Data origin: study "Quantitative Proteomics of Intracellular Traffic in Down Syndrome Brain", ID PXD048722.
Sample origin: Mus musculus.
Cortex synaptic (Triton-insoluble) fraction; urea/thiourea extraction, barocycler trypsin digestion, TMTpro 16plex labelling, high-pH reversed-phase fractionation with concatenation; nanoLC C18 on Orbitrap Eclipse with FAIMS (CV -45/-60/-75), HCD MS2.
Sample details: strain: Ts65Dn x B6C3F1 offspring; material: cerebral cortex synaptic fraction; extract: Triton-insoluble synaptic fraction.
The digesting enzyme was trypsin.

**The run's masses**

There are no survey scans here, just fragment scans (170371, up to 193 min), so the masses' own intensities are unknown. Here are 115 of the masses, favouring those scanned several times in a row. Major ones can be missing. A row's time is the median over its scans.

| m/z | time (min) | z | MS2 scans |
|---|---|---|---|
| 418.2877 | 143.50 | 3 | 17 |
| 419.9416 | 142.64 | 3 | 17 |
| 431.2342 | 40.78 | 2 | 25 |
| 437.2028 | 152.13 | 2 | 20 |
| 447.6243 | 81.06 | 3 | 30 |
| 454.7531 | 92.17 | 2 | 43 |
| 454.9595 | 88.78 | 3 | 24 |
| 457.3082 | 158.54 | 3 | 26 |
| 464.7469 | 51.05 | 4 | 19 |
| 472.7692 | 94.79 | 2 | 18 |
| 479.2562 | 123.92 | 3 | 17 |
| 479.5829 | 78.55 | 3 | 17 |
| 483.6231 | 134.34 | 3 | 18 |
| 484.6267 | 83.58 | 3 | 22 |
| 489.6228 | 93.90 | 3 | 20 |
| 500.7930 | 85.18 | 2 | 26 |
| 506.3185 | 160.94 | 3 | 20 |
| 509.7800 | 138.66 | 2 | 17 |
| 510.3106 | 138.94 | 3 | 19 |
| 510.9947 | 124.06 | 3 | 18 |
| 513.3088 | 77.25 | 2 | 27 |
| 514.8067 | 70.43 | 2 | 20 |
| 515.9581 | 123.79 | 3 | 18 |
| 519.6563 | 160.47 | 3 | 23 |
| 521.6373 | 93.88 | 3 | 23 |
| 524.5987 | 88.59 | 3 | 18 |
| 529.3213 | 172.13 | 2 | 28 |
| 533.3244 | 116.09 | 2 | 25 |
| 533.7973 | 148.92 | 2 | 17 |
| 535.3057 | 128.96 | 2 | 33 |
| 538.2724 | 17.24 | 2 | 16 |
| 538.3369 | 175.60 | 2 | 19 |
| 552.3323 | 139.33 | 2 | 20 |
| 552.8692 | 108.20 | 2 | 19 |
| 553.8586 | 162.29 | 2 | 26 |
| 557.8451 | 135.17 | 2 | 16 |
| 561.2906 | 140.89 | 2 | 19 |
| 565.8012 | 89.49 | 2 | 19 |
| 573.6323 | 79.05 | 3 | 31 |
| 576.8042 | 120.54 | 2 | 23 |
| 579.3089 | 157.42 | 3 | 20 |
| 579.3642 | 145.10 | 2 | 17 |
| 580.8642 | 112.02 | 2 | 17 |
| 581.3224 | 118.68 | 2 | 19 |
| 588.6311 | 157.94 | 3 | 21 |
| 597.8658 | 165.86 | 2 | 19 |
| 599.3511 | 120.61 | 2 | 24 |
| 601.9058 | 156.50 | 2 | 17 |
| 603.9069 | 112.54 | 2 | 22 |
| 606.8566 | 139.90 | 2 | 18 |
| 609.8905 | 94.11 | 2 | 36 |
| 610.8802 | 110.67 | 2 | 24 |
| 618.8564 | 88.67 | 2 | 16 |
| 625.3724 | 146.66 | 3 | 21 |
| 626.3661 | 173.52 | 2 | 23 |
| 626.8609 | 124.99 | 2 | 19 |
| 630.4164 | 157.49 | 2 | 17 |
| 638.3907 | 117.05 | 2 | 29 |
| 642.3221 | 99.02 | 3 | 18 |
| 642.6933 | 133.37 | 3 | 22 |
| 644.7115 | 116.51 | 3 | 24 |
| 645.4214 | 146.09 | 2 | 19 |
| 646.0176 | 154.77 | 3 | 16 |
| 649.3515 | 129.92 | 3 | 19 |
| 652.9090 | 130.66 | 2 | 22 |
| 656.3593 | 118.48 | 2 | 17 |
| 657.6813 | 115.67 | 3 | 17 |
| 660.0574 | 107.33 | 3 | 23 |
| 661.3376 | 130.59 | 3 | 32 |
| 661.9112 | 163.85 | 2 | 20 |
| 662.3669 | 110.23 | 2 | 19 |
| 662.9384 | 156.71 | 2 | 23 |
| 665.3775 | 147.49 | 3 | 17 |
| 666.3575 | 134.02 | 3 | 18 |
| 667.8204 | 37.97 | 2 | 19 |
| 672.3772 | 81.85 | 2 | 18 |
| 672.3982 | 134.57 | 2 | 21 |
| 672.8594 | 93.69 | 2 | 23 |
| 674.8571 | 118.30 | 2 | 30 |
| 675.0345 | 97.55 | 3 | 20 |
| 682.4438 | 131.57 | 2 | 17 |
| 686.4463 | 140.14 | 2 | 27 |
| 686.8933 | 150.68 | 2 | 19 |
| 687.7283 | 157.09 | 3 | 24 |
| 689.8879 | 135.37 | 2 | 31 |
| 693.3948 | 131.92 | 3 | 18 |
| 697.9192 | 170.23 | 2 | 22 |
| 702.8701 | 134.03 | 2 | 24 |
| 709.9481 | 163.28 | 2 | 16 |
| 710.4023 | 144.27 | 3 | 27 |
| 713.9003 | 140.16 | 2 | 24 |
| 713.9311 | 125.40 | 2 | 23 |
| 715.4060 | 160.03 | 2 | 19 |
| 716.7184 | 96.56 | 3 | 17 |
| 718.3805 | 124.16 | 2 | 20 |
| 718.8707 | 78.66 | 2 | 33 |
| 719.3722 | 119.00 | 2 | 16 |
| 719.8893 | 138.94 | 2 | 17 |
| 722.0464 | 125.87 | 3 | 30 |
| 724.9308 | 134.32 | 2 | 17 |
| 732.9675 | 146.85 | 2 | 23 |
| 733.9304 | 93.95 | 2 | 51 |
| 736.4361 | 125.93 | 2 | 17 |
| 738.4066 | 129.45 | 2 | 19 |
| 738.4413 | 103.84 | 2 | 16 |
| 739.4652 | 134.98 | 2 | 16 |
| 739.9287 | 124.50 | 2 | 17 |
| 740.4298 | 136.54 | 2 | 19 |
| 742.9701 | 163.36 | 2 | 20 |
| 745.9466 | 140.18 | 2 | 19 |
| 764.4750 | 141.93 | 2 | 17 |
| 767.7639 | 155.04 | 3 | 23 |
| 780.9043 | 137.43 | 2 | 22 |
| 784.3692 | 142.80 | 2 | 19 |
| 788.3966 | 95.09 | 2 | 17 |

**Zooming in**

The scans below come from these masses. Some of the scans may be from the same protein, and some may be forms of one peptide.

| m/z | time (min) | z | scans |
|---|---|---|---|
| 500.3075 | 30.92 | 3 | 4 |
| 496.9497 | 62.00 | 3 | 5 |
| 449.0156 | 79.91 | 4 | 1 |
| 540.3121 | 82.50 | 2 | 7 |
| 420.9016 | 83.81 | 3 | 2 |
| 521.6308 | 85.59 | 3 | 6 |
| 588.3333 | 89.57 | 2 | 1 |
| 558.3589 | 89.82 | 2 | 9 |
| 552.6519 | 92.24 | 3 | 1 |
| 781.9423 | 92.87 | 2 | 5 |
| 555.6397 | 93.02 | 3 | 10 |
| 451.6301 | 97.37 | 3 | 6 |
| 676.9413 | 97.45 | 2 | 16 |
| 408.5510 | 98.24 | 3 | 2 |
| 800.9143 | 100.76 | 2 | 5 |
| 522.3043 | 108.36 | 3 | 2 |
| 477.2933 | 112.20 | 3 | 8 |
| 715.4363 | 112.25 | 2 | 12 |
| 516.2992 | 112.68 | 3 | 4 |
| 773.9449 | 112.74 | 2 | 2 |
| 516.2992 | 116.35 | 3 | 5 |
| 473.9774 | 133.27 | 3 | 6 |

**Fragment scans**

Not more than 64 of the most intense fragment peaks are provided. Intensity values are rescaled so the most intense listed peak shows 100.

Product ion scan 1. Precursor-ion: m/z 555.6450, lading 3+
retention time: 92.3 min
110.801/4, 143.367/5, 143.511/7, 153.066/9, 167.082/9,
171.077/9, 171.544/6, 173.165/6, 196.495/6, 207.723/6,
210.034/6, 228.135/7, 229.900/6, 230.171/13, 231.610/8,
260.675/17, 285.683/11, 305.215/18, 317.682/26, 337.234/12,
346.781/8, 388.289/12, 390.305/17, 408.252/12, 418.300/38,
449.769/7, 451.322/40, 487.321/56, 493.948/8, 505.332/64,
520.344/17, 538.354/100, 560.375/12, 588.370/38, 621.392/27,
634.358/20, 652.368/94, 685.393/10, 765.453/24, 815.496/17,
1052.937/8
Best hit: [TMTpro]-LSM[Oxidation]INTM[Oxidation]SK[TMTpro]
Estimated probability: 99%
Protein: Endophilin-A1 (Sh3gl2, Q62420)
Fragment assignments: int(IN) 228.14; y2-H2O++ 260.68; whole tag 305.22; a1+ 390.31; b1+ 418.30; y1+ 451.32; b2-H2O+ 487.32; b2+ 505.33; y2-H2O+ 520.34; y2+ 538.35; b3-CH4SO+ 588.37; y3-CH4SO+ 621.39; b3-H2O+ 634.36; b3+ 652.37; y3+ 685.39; b4+ 765.45; b5-CH4SO+ 815.50

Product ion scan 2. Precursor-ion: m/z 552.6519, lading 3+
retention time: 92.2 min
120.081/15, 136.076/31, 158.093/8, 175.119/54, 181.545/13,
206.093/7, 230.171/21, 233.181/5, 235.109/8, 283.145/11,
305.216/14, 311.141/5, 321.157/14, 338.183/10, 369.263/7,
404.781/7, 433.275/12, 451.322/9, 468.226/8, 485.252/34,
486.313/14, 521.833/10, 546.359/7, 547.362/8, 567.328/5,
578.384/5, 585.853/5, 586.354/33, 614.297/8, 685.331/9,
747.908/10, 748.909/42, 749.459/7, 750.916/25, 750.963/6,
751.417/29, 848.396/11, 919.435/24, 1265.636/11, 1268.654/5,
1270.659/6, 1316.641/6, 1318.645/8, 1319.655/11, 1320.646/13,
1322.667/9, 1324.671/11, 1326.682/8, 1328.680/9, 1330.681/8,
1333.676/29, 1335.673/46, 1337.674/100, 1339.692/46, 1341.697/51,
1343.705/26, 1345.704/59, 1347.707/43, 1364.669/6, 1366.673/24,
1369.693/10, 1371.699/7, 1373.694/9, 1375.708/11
Best hit: [TMTpro]-K[TMTpro]AYAEFYR
Estimated probability: 99%
Protein: Cytochrome c oxidase subunit 6C (Cox6c, Q9CPQ1)
Fragment assignments: imm F 120.08; imm Y 136.08; y1-NH3+ 158.09; y1+ 175.12; whole tag 305.22; y2-NH3+ 321.16; y2+ 338.18; b1++ 369.26; b2++ 404.78; y3-NH3+ 468.23; y3+ 485.25; b3++ 486.31; b4++ 521.83; b5++ 586.35; y4+ 614.30; y5+ 685.33; y6+ 848.40; y7+ 919.44

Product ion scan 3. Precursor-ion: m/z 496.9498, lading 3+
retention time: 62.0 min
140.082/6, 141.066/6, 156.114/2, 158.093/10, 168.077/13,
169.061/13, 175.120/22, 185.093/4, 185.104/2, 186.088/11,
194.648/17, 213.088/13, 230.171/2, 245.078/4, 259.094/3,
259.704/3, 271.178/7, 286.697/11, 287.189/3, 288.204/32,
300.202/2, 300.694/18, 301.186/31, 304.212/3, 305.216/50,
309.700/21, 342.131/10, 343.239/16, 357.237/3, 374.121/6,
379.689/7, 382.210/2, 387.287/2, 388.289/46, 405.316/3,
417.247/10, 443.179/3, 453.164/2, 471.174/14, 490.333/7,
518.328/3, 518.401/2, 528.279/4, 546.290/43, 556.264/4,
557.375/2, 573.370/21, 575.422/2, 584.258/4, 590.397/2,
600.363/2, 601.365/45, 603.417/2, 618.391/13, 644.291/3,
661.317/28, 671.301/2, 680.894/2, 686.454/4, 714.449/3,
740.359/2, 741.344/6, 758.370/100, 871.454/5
Best hit: QGK[TMTpro]IPDEELR
Estimated probability: 99%
Protein: Endophilin-A1 (Sh3gl2, Q62420) (or a close relative)
Fragment assignments: a2+ 158.09; b2-H2O+ 168.08; b2-NH3+ 169.06; y1+ 175.12; int(PD-CO) 185.09; b2+ 186.09; int(PD) 213.09; int(DE) 245.08; int(EE) 259.09; y2-NH3+ 271.18; y2+ 288.20; b3-H2O++ 300.69; b3-NH3++ 301.19; whole tag 305.22; b3++ 309.70; int(PDE) 342.13; b4-H2O++ 357.24; int(DEE) 374.12; y6++ 379.69; y3+ 417.25; int(PDEE) 471.17; int(GK[TMTpro]) 490.33; y4-H2O+ 528.28; y4+ 546.29; int(PDEEL) 584.26; a3+ 590.40; b3-NH3+ 601.37; int(GK[TMTpro]I) 603.42; b3+ 618.39; y5-NH3+ 644.29; y5+ 661.32; y9++ 680.89; b4-NH3+ 714.45; y6-H2O+ 740.36; y6-NH3+ 741.34; y6+ 758.37; y7+ 871.45

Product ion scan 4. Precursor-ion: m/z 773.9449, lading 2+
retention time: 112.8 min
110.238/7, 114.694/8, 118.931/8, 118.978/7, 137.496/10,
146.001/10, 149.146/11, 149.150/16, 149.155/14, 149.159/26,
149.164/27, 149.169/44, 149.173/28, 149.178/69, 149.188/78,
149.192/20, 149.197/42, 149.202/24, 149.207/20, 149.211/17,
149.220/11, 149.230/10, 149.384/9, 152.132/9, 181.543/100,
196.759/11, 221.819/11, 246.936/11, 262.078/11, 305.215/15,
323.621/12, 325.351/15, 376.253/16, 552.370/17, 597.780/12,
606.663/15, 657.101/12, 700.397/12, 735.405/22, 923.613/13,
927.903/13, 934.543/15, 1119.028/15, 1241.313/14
Best hit: [TMTpro]-AVMEIM[Oxidation]TK[TMTpro]
Estimated probability: 90%
Protein: Endophilin-A1 (Sh3gl2, Q62420)
Fragment assignments: whole tag 305.22; b1+ 376.25; y2+ 552.37; b4+ 735.41

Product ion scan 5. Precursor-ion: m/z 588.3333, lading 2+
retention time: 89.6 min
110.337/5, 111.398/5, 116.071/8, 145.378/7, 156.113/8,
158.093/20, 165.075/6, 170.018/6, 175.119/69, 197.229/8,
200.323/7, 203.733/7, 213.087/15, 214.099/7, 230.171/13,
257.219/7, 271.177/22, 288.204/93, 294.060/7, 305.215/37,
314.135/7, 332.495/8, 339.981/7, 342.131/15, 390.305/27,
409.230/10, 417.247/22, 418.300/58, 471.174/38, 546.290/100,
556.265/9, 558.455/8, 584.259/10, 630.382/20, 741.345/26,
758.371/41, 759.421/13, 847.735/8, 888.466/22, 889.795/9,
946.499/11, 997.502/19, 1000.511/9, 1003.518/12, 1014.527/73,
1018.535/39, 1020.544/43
Against scan 3, this peptide measures about 313.18 Da lighter. Shared peaks include that scan's y1+, y2+, y3+, y4+ and y6+.
Best hit: [TMTpro]-IPDEELR
Estimated probability: 98%
Protein: Endophilin-A1 (Sh3gl2, Q62420) (or a close relative)
Fragment assignments: y1-NH3+ 158.09; y1+ 175.12; int(PD) 213.09; y2-NH3+ 271.18; y2+ 288.20; whole tag 305.22; int(PDE) 342.13; a1+ 390.31; y3+ 417.25; b1+ 418.30; int(PDEE) 471.17; y4+ 546.29; int(PDEEL) 584.26; b3+ 630.38; y6-NH3+ 741.35; y6+ 758.37; b4+ 759.42; b5+ 888.47

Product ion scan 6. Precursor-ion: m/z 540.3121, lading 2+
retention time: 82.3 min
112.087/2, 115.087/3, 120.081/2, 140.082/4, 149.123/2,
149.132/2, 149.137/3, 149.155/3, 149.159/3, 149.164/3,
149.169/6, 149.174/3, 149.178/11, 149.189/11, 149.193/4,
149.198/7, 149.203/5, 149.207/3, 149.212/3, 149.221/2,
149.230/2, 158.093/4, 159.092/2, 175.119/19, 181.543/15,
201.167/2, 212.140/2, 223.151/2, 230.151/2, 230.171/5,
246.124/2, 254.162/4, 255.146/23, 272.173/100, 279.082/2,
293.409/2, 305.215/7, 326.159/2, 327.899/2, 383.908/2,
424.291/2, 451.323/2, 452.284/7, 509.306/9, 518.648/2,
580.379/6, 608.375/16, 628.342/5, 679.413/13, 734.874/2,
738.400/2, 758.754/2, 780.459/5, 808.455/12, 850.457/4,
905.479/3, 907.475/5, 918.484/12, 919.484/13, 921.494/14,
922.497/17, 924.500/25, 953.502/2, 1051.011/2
Best hit: [TMTpro]-FGVAEPR
Estimated probability: 99%
Protein: Cytochrome c oxidase subunit 6C (Cox6c, Q9CPQ1)
Fragment assignments: imm R-NH3 112.09; imm F 120.08; y1-NH3+ 158.09; y1+ 175.12; y2-H2O+ 254.16; y2-NH3+ 255.15; y2+ 272.17; whole tag 305.22; a1+ 424.29; b1+ 452.28; b2+ 509.31; a3+ 580.38; b3+ 608.38; y6+ 628.34; b4+ 679.41; a5+ 780.46; b5+ 808.46

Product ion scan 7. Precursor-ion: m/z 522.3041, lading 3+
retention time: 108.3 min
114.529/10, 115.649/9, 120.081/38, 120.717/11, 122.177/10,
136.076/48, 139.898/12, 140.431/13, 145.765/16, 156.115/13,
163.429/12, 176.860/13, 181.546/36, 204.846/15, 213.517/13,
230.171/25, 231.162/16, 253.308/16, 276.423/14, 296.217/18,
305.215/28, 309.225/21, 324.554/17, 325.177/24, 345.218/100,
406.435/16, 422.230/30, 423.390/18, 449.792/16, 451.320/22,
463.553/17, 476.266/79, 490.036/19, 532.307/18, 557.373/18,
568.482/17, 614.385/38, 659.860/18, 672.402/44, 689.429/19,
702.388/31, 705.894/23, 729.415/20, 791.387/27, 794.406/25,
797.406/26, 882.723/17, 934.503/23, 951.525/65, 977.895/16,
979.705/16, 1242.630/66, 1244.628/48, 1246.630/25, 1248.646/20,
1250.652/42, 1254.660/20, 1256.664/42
Best hit: [TMTpro]-RLDFDYK[TMTpro]
Estimated probability: 95%
Protein: Endophilin-A1 (Sh3gl2, Q62420) (or a close relative)
Fragment assignments: imm F 120.08; imm Y 136.08; b1++ 231.16; whole tag 305.22; b3++ 345.22; y1+ 451.32; b5++ 476.27; b2-NH3+ 557.37; y2+ 614.39; b3-NH3+ 672.40; b3+ 689.43; y3+ 729.42; b5-NH3+ 934.50; b5+ 951.53

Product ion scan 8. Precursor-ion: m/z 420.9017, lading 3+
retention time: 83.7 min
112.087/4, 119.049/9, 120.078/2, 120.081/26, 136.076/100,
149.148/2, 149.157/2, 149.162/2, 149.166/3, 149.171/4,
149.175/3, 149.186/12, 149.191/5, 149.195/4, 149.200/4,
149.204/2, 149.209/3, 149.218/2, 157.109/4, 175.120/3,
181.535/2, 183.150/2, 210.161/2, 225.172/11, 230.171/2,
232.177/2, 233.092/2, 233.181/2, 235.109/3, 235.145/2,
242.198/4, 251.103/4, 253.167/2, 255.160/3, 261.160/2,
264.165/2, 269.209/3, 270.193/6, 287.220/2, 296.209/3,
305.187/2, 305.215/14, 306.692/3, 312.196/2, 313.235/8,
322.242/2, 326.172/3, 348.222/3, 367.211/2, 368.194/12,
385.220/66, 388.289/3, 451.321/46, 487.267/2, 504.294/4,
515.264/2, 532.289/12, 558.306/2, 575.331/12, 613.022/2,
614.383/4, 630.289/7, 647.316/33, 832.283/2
Against scan 7, the neutral mass is about 304.21 Da lighter. Recurring here: scan 7's y1+ and y2+. Shifted by that mass: scan 7's b3+ to 385.22, b5+ to 647.32.
Best hit: RLDFDYK[TMTpro]
Estimated probability: 98%
Protein: Endophilin-A1 (Sh3gl2, Q62420) (or a close relative)
Fragment assignments: imm R-NH3 112.09; imm F 120.08; imm Y 136.08; a2+ 242.20; b2-NH3+ 253.17; b2+ 270.19; whole tag 305.22; b3-H2O+ 367.21; b3-NH3+ 368.19; b3+ 385.22; y1+ 451.32; a4+ 504.29; b4-NH3+ 515.26; b4+ 532.29; y2+ 614.38; b5-NH3+ 630.29; b5+ 647.32

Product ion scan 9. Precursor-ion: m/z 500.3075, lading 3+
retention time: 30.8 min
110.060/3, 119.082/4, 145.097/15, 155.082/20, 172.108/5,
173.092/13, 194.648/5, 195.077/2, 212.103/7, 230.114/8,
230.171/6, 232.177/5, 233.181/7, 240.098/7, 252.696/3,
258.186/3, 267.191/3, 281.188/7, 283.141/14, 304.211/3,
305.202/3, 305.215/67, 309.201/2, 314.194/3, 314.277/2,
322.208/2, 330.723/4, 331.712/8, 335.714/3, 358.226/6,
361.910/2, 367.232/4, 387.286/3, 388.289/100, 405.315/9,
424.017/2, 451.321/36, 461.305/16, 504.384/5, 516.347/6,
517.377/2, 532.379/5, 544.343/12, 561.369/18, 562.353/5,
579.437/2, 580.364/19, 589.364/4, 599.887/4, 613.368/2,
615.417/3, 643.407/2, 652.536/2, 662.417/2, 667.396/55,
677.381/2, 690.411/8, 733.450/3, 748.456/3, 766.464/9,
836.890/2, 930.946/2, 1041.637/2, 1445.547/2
Best hit: ATQK[TMTpro]VSEK[TMTpro]
Estimated probability: 99%
Protein: Endophilin-A1 (Sh3gl2, Q62420)
Fragment assignments: a2+ 145.10; b2-H2O+ 155.08; b2+ 173.09; b3-H2O+ 283.14; whole tag 305.22; b4-H2O++ 358.23; b4++ 367.23; y1+ 451.32; y2-H2O+ 562.35; y2+ 580.36; y5++ 599.89; int(TQK[TMTpro]) 662.42; y3+ 667.40; b4+ 733.45; y4-H2O+ 748.46; y4+ 766.46

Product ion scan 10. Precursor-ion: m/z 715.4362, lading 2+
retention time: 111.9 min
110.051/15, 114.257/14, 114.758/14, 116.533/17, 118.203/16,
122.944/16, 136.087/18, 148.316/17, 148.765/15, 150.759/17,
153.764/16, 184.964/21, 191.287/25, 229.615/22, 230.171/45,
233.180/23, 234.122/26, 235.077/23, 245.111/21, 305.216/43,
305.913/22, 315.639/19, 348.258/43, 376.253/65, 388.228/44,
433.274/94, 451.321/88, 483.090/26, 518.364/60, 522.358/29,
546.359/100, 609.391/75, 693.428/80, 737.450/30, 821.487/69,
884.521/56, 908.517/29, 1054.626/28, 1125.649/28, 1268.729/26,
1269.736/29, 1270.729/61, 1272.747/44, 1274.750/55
Best hit: [TMTpro]-AGIFQSAK[TMTpro]
Estimated probability: 99%
Protein: Cytochrome c oxidase subunit 6C (Cox6c, Q9CPQ1)
Fragment assignments: whole tag 305.22; a1+ 348.26; b1+ 376.25; b2+ 433.27; y1+ 451.32; a3+ 518.36; y2+ 522.36; b3+ 546.36; y3+ 609.39; b4+ 693.43; y4+ 737.45; b5+ 821.49; y5+ 884.52; b6+ 908.52; y7+ 1054.63

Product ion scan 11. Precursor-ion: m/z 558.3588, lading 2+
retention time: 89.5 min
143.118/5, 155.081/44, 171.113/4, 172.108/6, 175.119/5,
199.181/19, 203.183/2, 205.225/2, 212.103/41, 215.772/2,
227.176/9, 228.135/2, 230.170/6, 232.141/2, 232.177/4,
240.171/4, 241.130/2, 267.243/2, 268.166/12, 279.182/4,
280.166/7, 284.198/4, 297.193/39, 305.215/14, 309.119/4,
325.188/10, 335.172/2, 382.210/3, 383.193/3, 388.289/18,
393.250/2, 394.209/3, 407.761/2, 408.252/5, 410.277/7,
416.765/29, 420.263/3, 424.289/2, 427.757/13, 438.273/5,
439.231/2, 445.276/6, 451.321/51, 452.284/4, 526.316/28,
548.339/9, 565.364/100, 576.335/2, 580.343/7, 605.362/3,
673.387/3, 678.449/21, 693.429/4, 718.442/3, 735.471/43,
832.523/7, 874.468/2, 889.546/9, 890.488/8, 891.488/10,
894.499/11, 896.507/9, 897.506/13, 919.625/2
Best hit: ILGPGLNK[TMTpro]
Estimated probability: 99%
Protein: Large ribosomal subunit protein uL1 (Rpl10a, P53026)
Fragment assignments: int(LG-CO) 143.12; int(GP) 155.08; int(LG) 171.11; a2+ 199.18; int(GPG) 212.10; b2+ 227.18; int(LN) 228.14; int(LGP) 268.17; b3+ 284.20; whole tag 305.22; int(LGPG) 325.19; int(PGLN) 382.21; y5-NH3++ 408.25; a5+ 410.28; y5++ 416.77; b5-H2O+ 420.26; b5+ 438.27; y6++ 445.28; y1+ 451.32; y2-NH3+ 548.34; y2+ 565.36; y3+ 678.45; y4-NH3+ 718.44; y4+ 735.47; y5+ 832.52; y6+ 889.55

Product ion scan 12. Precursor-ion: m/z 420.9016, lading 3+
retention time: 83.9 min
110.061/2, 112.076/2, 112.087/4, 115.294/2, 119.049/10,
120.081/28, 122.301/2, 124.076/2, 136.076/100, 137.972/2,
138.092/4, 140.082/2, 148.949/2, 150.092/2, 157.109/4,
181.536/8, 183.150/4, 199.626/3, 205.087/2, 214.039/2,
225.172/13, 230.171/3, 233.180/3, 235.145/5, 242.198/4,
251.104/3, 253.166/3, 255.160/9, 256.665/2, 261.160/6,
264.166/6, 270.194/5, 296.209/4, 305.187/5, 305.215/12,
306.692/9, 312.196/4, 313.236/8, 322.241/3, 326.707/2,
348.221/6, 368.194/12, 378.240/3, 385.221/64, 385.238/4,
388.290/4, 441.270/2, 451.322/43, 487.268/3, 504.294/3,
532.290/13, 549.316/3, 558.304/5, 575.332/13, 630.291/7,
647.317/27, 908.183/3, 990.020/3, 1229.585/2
The same precursor as scan 8 and at about the same time. Shared peaks include that scan's b2+, b3+, b4+, b5+ and y1+.
Best hit: RLDFDYK[TMTpro]
Estimated probability: 98%
Protein: Endophilin-A1 (Sh3gl2, Q62420) (or a close relative)
Fragment assignments: imm R-NH3 112.09; imm F 120.08; imm Y 136.08; a2+ 242.20; b2-NH3+ 253.17; b2+ 270.19; whole tag 305.22; b3-NH3+ 368.19; b3+ 385.22; y1+ 451.32; a4+ 504.29; b4+ 532.29; b5-NH3+ 630.29; b5+ 647.32

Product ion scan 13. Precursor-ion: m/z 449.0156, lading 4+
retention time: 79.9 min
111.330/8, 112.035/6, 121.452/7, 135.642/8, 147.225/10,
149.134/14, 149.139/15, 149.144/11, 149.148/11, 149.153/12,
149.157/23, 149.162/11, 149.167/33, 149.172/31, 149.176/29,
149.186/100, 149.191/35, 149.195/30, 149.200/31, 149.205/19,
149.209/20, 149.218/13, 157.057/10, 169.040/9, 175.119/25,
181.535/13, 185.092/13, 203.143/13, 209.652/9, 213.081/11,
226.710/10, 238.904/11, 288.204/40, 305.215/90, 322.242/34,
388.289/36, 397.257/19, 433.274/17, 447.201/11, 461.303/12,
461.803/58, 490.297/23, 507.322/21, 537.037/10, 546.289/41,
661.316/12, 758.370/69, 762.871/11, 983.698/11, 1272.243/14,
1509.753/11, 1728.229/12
Against scan 3, the neutral mass is about 304.21 Da heavier. The peaks in common include scan 3's y1+, y2+, y4+, y5+ and y6+. Moved by the same mass, divided by the ion's charge: scan 3's b2+ to 490.30, b3++ to 461.80.
Best hit: [TMTpro]-QGK[TMTpro]IPDEELR
Estimated probability: 99%
Protein: Endophilin-A1 (Sh3gl2, Q62420) (or a close relative)
Fragment assignments: y1+ 175.12; y2+ 288.20; whole tag 305.22; b1+ 433.27; b3++ 461.80; b2+ 490.30; y4+ 546.29; y5+ 661.32; y6+ 758.37

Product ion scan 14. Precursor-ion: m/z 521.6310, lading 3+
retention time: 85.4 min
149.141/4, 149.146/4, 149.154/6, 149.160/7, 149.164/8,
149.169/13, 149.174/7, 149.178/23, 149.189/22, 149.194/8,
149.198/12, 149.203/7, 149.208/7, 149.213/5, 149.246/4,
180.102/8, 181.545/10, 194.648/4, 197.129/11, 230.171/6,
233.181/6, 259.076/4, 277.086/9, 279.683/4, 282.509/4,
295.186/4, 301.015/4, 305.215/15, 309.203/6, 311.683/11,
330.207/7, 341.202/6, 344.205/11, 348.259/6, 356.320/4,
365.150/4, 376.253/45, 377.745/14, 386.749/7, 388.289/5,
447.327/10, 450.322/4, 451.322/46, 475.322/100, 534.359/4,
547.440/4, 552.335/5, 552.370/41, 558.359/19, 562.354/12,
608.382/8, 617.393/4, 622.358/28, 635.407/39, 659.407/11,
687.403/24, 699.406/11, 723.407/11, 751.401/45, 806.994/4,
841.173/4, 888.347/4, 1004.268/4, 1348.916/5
Against scan 4, this peptide measures about 16.00 Da heavier. Shared peaks include that scan's b1+ and y2+. Moved by the same mass: scan 4's b4+ to 751.40.
Best hit: [TMTpro]-AVM[Oxidation]EIM[Oxidation]TK[TMTpro]
Estimated probability: 99%
Protein: Endophilin-A1 (Sh3gl2, Q62420)
Fragment assignments: int(M[Oxidation]E-H2O) 259.08; int(M[Oxidation]E) 277.09; whole tag 305.22; y3-H2O++ 341.20; a1+ 348.26; b1+ 376.25; a2+ 447.33; y1+ 451.32; b2+ 475.32; y2-H2O+ 534.36; y2+ 552.37; b3-CH4SO+ 558.36; b3+ 622.36; y3-CH4SO+ 635.41; b4-CH4SO+ 687.40; y3+ 699.41; a4+ 723.41; b4+ 751.40

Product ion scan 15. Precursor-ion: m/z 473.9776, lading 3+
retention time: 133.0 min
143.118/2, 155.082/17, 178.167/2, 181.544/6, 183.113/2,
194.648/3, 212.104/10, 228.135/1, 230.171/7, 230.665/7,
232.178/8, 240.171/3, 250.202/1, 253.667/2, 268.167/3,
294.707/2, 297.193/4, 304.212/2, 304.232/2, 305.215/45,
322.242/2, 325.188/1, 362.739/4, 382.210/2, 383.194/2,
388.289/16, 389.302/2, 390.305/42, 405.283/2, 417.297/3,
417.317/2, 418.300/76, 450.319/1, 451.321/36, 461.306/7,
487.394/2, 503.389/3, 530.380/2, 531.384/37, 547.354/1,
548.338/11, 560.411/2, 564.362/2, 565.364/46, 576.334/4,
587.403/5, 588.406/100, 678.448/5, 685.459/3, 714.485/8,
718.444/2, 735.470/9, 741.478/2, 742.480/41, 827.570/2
Relative to scan 11, this peptide measures about 304.21 Da heavier. The peaks in common include that scan's y1+, y2+, y3+ and y4+. Moved by the same mass: scan 11's b2+ to 531.38, b3+ to 588.41, b5+ to 742.48.
Best hit: [TMTpro]-ILGPGLNK[TMTpro]
Estimated probability: 99%
Protein: Large ribosomal subunit protein uL1 (Rpl10a, P53026)
Fragment assignments: int(GP) 155.08; int(GPG) 212.10; int(LN) 228.14; int(LGP) 268.17; whole tag 305.22; int(LGPG) 325.19; int(PGLN) 382.21; a1+ 390.31; b1+ 418.30; y1+ 451.32; a2+ 503.39; b2+ 531.38; y2-H2O+ 547.35; y2-NH3+ 548.34; a3+ 560.41; y2+ 565.36; b3+ 588.41; y3+ 678.45; b4+ 685.46; a5+ 714.49; y4-NH3+ 718.44; y4+ 735.47; b5+ 742.48

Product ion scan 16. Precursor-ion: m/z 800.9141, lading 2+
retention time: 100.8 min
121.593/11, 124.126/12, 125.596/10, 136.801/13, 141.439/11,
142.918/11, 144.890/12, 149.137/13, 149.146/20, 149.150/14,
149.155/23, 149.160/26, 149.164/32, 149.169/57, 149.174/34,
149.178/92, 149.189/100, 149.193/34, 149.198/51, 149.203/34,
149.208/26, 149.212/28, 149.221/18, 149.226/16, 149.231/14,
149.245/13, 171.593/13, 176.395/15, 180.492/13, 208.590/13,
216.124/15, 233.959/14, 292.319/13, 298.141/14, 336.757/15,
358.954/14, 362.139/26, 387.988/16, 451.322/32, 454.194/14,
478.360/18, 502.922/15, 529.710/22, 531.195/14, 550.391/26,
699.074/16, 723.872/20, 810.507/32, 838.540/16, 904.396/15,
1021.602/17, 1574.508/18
Best hit: [Acetyl]-MIQYNETEVK[TMTpro]
Estimated probability: 35%
Protein: Olfactory receptor (Or5ak23, Q8VF75), if the peptide is right
Fragment assignments: y1+ 451.32; y2+ 550.39; b7-H2O+ 904.40

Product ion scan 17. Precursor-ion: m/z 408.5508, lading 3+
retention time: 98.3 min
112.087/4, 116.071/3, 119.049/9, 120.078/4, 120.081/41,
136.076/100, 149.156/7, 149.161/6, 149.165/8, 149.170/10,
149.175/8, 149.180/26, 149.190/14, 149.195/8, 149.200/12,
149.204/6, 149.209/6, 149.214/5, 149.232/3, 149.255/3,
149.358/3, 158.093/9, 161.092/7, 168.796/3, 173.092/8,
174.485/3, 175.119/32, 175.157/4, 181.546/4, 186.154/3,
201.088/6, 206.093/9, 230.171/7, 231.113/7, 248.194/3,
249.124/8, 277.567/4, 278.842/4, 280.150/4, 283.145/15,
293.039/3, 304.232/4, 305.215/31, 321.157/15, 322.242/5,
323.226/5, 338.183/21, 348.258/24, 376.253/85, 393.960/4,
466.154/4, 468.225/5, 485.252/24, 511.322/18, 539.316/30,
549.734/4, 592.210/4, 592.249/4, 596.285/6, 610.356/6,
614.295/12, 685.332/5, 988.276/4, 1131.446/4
Compared with scan 2, this peptide measures about 432.30 Da lighter. Shared peaks include scan 2's y1+, y2+, y3+, y4+ and y5+.
Best hit: [TMTpro]-AYAEFYR
Estimated probability: 99%
Protein: Cytochrome c oxidase subunit 6C (Cox6c, Q9CPQ1)
Fragment assignments: imm R-NH3 112.09; imm F 120.08; imm Y 136.08; y1-NH3+ 158.09; int(AE-CO) 173.09; y1+ 175.12; int(AE) 201.09; whole tag 305.22; y2-NH3+ 321.16; y2+ 338.18; a1+ 348.26; b1+ 376.25; y3-NH3+ 468.23; y3+ 485.25; a2+ 511.32; b2+ 539.32; y4-H2O+ 596.29; b3+ 610.36; y4+ 614.30; y5+ 685.33

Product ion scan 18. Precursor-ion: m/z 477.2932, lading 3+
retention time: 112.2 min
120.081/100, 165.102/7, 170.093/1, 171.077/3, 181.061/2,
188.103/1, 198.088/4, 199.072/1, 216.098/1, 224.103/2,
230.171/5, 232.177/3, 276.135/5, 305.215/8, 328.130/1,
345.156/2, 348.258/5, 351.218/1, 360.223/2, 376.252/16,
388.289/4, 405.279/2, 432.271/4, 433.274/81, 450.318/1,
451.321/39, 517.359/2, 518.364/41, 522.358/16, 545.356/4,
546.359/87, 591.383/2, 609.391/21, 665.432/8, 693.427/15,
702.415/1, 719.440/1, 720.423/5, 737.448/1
Same neutral mass as scan 10, at another charge and at about the same time. Shared peaks include scan 10's b1+, b2+, b3+, b4+, y1+, y2+, y3+ and y4+.
Best hit: [TMTpro]-AGIFQSAK[TMTpro]
Estimated probability: 99%
Protein: Cytochrome c oxidase subunit 6C (Cox6c, Q9CPQ1)
Fragment assignments: imm F 120.08; int(QS-CO) 188.10; int(QS-H2O) 198.09; int(QS) 216.10; int(FQ) 276.14; whole tag 305.22; a1+ 348.26; y4-H2O++ 360.22; b1+ 376.25; a2+ 405.28; b2+ 433.27; y1+ 451.32; a3+ 518.36; y2+ 522.36; b3+ 546.36; y3-H2O+ 591.38; y3+ 609.39; a4+ 665.43; b4+ 693.43; y4-H2O+ 719.44; y4-NH3+ 720.42; y4+ 737.45

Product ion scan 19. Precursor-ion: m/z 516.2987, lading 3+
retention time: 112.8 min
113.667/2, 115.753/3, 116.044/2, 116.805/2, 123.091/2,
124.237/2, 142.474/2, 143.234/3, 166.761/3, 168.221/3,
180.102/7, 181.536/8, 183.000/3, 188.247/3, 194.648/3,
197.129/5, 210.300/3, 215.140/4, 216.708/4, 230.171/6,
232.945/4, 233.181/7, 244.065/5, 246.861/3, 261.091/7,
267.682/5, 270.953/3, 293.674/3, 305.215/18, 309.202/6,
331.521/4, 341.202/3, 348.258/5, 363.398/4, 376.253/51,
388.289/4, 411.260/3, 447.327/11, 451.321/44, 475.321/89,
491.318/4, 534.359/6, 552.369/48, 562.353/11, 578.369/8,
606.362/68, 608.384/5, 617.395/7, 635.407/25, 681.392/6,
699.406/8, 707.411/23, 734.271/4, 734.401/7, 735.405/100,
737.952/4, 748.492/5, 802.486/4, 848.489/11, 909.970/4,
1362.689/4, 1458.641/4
Same neutral mass as scan 4, at another charge and at about the same time. Shared peaks include that scan's b1+, b4+ and y2+.
Best hit: [TMTpro]-AVMEIM[Oxidation]TK[TMTpro]
Estimated probability: 99%
Protein: Endophilin-A1 (Sh3gl2, Q62420)
Fragment assignments: int(ME) 261.09; y2-H2O++ 267.68; whole tag 305.22; y3-H2O++ 341.20; a1+ 348.26; b1+ 376.25; a2+ 447.33; y1+ 451.32; b2+ 475.32; y2-H2O+ 534.36; y2+ 552.37; a3+ 578.37; b3+ 606.36; y3-CH4SO+ 635.41; y3-H2O+ 681.39; y3+ 699.41; a4+ 707.41; b4+ 735.41; y4-CH4SO+ 748.49; b5+ 848.49

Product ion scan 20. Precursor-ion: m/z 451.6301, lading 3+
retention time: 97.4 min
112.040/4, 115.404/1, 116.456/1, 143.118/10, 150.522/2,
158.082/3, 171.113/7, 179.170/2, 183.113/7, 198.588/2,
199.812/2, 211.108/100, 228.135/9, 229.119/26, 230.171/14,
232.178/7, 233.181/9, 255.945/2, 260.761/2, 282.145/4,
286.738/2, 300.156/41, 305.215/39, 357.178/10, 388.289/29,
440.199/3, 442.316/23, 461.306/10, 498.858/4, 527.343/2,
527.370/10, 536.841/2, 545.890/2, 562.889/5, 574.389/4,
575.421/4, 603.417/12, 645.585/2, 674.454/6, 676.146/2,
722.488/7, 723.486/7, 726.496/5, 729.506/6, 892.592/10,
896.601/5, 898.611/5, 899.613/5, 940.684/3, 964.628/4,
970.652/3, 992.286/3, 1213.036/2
Best hit: [Acetyl]-SVAGLK[TMTpro]K[TMTpro]
Estimated probability: 95%
Protein: Endophilin-A1 (Sh3gl2, Q62420) (or a close relative)
Fragment assignments: int(VA-CO) 143.12; int(VA) 171.11; b2-H2O+ 211.11; int(VAG) 228.14; b2+ 229.12; b3-H2O+ 282.15; b3+ 300.16; whole tag 305.22; b4+ 357.18; y2++ 442.32; y3++ 498.86; y4++ 527.37; y5++ 562.89; int(GLK[TMTpro]) 603.42; int(AGLK[TMTpro]) 674.45

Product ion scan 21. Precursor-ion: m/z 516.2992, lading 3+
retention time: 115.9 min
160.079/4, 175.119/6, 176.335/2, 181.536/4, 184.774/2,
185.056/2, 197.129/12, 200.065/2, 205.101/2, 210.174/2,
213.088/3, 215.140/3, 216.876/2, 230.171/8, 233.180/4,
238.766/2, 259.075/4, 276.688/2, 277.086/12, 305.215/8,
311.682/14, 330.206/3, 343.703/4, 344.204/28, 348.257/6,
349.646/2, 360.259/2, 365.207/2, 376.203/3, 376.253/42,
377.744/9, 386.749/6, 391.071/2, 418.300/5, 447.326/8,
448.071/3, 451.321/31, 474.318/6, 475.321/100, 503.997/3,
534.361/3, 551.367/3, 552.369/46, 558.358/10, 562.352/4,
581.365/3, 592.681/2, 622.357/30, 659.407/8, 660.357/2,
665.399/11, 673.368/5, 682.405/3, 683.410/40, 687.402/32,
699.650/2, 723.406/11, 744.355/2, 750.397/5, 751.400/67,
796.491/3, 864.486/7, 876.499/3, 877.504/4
Same precursor as scan 19, but 3 min later. A modification may sit on another residue here, which would move the fragments between the two sites. The peaks in common include scan 19's b1+, b2+, y1+ and y2+.
Best hit: [TMTpro]-AVM[Oxidation]EIMTK[TMTpro]
Estimated probability: 99%
Protein: Endophilin-A1 (Sh3gl2, Q62420)
Fragment assignments: int(M[Oxidation]E-H2O) 259.08; y2++ 276.69; int(M[Oxidation]E) 277.09; whole tag 305.22; a1+ 348.26; b1+ 376.25; a2+ 447.33; y1+ 451.32; b2+ 475.32; y2-H2O+ 534.36; y2+ 552.37; b3-CH4SO+ 558.36; b3+ 622.36; y3-H2O+ 665.40; y3+ 683.41; b4-CH4SO+ 687.40; a4+ 723.41; b4+ 751.40; y4+ 796.49; b5+ 864.49

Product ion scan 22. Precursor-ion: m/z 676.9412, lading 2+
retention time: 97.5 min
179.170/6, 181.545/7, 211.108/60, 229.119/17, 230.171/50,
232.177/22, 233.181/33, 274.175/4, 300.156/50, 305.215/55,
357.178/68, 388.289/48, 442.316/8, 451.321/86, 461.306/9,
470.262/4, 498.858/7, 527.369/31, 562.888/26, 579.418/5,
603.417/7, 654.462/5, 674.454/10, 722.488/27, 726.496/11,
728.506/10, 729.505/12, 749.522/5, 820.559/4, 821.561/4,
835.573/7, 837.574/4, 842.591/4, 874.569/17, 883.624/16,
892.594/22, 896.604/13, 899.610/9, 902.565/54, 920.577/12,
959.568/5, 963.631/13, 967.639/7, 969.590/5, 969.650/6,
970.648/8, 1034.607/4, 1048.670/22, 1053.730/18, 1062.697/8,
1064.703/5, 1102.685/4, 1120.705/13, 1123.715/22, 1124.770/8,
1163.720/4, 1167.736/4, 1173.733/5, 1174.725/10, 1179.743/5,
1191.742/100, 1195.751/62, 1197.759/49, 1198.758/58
Same neutral mass as scan 20, at another charge and at about the same time. Recurring here: that scan's b2+, b3+, b4+, y4++ and y5++.
Best hit: [Acetyl]-SVAGLK[TMTpro]K[TMTpro]
Estimated probability: 98%
Protein: Endophilin-A1 (Sh3gl2, Q62420) (or a close relative)
Fragment assignments: b2-H2O+ 211.11; b2+ 229.12; b3+ 300.16; whole tag 305.22; b4+ 357.18; y1+ 451.32; b5+ 470.26; y4++ 527.37; y5++ 562.89; int(GLK[TMTpro]) 603.42; int(AGLK[TMTpro]) 674.45; a6+ 874.57; y2+ 883.62; b6+ 902.57; y4+ 1053.73; y5+ 1124.77

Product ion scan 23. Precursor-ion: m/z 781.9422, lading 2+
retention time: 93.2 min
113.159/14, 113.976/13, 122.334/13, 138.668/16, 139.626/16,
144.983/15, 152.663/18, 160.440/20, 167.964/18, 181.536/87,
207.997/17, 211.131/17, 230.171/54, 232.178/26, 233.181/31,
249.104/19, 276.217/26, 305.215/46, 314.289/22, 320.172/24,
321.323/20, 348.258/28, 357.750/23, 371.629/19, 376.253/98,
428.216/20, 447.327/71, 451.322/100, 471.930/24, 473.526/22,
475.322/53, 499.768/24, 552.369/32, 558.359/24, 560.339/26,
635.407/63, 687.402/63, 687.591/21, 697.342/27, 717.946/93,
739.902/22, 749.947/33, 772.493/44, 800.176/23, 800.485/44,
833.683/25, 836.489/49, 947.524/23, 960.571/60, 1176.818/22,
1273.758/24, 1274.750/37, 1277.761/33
Same neutral mass as scan 14, in a different charge state, but 8 min later. The peaks in common include that scan's b1+, b2+, y1+ and y2+.
Best hit: [TMTpro]-AVM[Oxidation]EIM[Oxidation]TK[TMTpro]
Estimated probability: 95%
Protein: Endophilin-A1 (Sh3gl2, Q62420)
Fragment assignments: whole tag 305.22; a1+ 348.26; b1+ 376.25; a2+ 447.33; y1+ 451.32; b2+ 475.32; y2+ 552.37; b3-CH4SO+ 558.36; y3-CH4SO+ 635.41; b4-CH4SO+ 687.40; precursor-CH4SO++ 749.95; b5-CH4SO+ 800.49; b6-CH4SO+ 947.52

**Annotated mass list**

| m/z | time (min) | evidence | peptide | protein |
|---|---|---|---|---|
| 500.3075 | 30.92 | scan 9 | ATQK[TMTpro]VSEK[TMTpro] | Sh3gl2 |
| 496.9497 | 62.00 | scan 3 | QGK[TMTpro]IPDEELR | Sh3gl2 (or a close relative) |
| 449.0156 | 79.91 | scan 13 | [TMTpro]-QGK[TMTpro]IPDEELR | Sh3gl2 (or a close relative) |
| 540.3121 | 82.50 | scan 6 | [TMTpro]-FGVAEPR | Cox6c |
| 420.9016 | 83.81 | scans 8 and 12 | RLDFDYK[TMTpro] | Sh3gl2 (or a close relative) |
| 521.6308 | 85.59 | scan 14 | [TMTpro]-AVM[Oxidation]EIM[Oxidation]TK[TMTpro] | Sh3gl2 |
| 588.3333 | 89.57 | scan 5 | [TMTpro]-IPDEELR | Sh3gl2 (or a close relative) |
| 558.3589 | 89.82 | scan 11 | ILGPGLNK[TMTpro] | Rpl10a |
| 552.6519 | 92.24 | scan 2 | [TMTpro]-K[TMTpro]AYAEFYR | Cox6c |
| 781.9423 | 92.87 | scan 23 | [TMTpro]-AVM[Oxidation]EIM[Oxidation]TK[TMTpro] | Sh3gl2 |
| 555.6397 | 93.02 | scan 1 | [TMTpro]-LSM[Oxidation]INTM[Oxidation]SK[TMTpro] | Sh3gl2 |
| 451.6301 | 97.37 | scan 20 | [Acetyl]-SVAGLK[TMTpro]K[TMTpro] | Sh3gl2 (or a close relative) |
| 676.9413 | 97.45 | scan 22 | [Acetyl]-SVAGLK[TMTpro]K[TMTpro] | Sh3gl2 (or a close relative) |
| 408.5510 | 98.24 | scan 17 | [TMTpro]-AYAEFYR | Cox6c |
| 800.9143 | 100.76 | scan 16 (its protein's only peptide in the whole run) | [Acetyl]-MIQYNETEVK[TMTpro] (only a guess) | Or5ak23, if the peptide is right (rests on one peptide) |
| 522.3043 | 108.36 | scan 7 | [TMTpro]-RLDFDYK[TMTpro] | Sh3gl2 (or a close relative) |
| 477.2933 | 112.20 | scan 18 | [TMTpro]-AGIFQSAK[TMTpro] | Cox6c |
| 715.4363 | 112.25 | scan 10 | [TMTpro]-AGIFQSAK[TMTpro] | Cox6c |
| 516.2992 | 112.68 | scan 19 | [TMTpro]-AVMEIM[Oxidation]TK[TMTpro] | Sh3gl2 |
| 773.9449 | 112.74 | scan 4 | [TMTpro]-AVMEIM[Oxidation]TK[TMTpro] | Sh3gl2 |
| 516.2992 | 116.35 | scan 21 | [TMTpro]-AVM[Oxidation]EIMTK[TMTpro] | Sh3gl2 |
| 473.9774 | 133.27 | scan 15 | [TMTpro]-ILGPGLNK[TMTpro] | Rpl10a |

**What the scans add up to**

- Scans 1, 3, 4, 5, 7, 8, 9, 12, 13, 14, 19, 20, 21, 22 and 23: 7 peptides of Endophilin-A1 (Sh3gl2, Q62420). These scans cover residues 2-8, 13-20, 46-53, 68-76, 165-171 and 175-184 of its 352 residues. 4 of the peptides could also come from a close relative.
- Scans 2, 6, 10, 17 and 18: 4 peptides of Cytochrome c oxidase subunit 6C (Cox6c, Q9CPQ1). These scans cover residues 40-46, 48-55 and 69-76 of its 76 residues.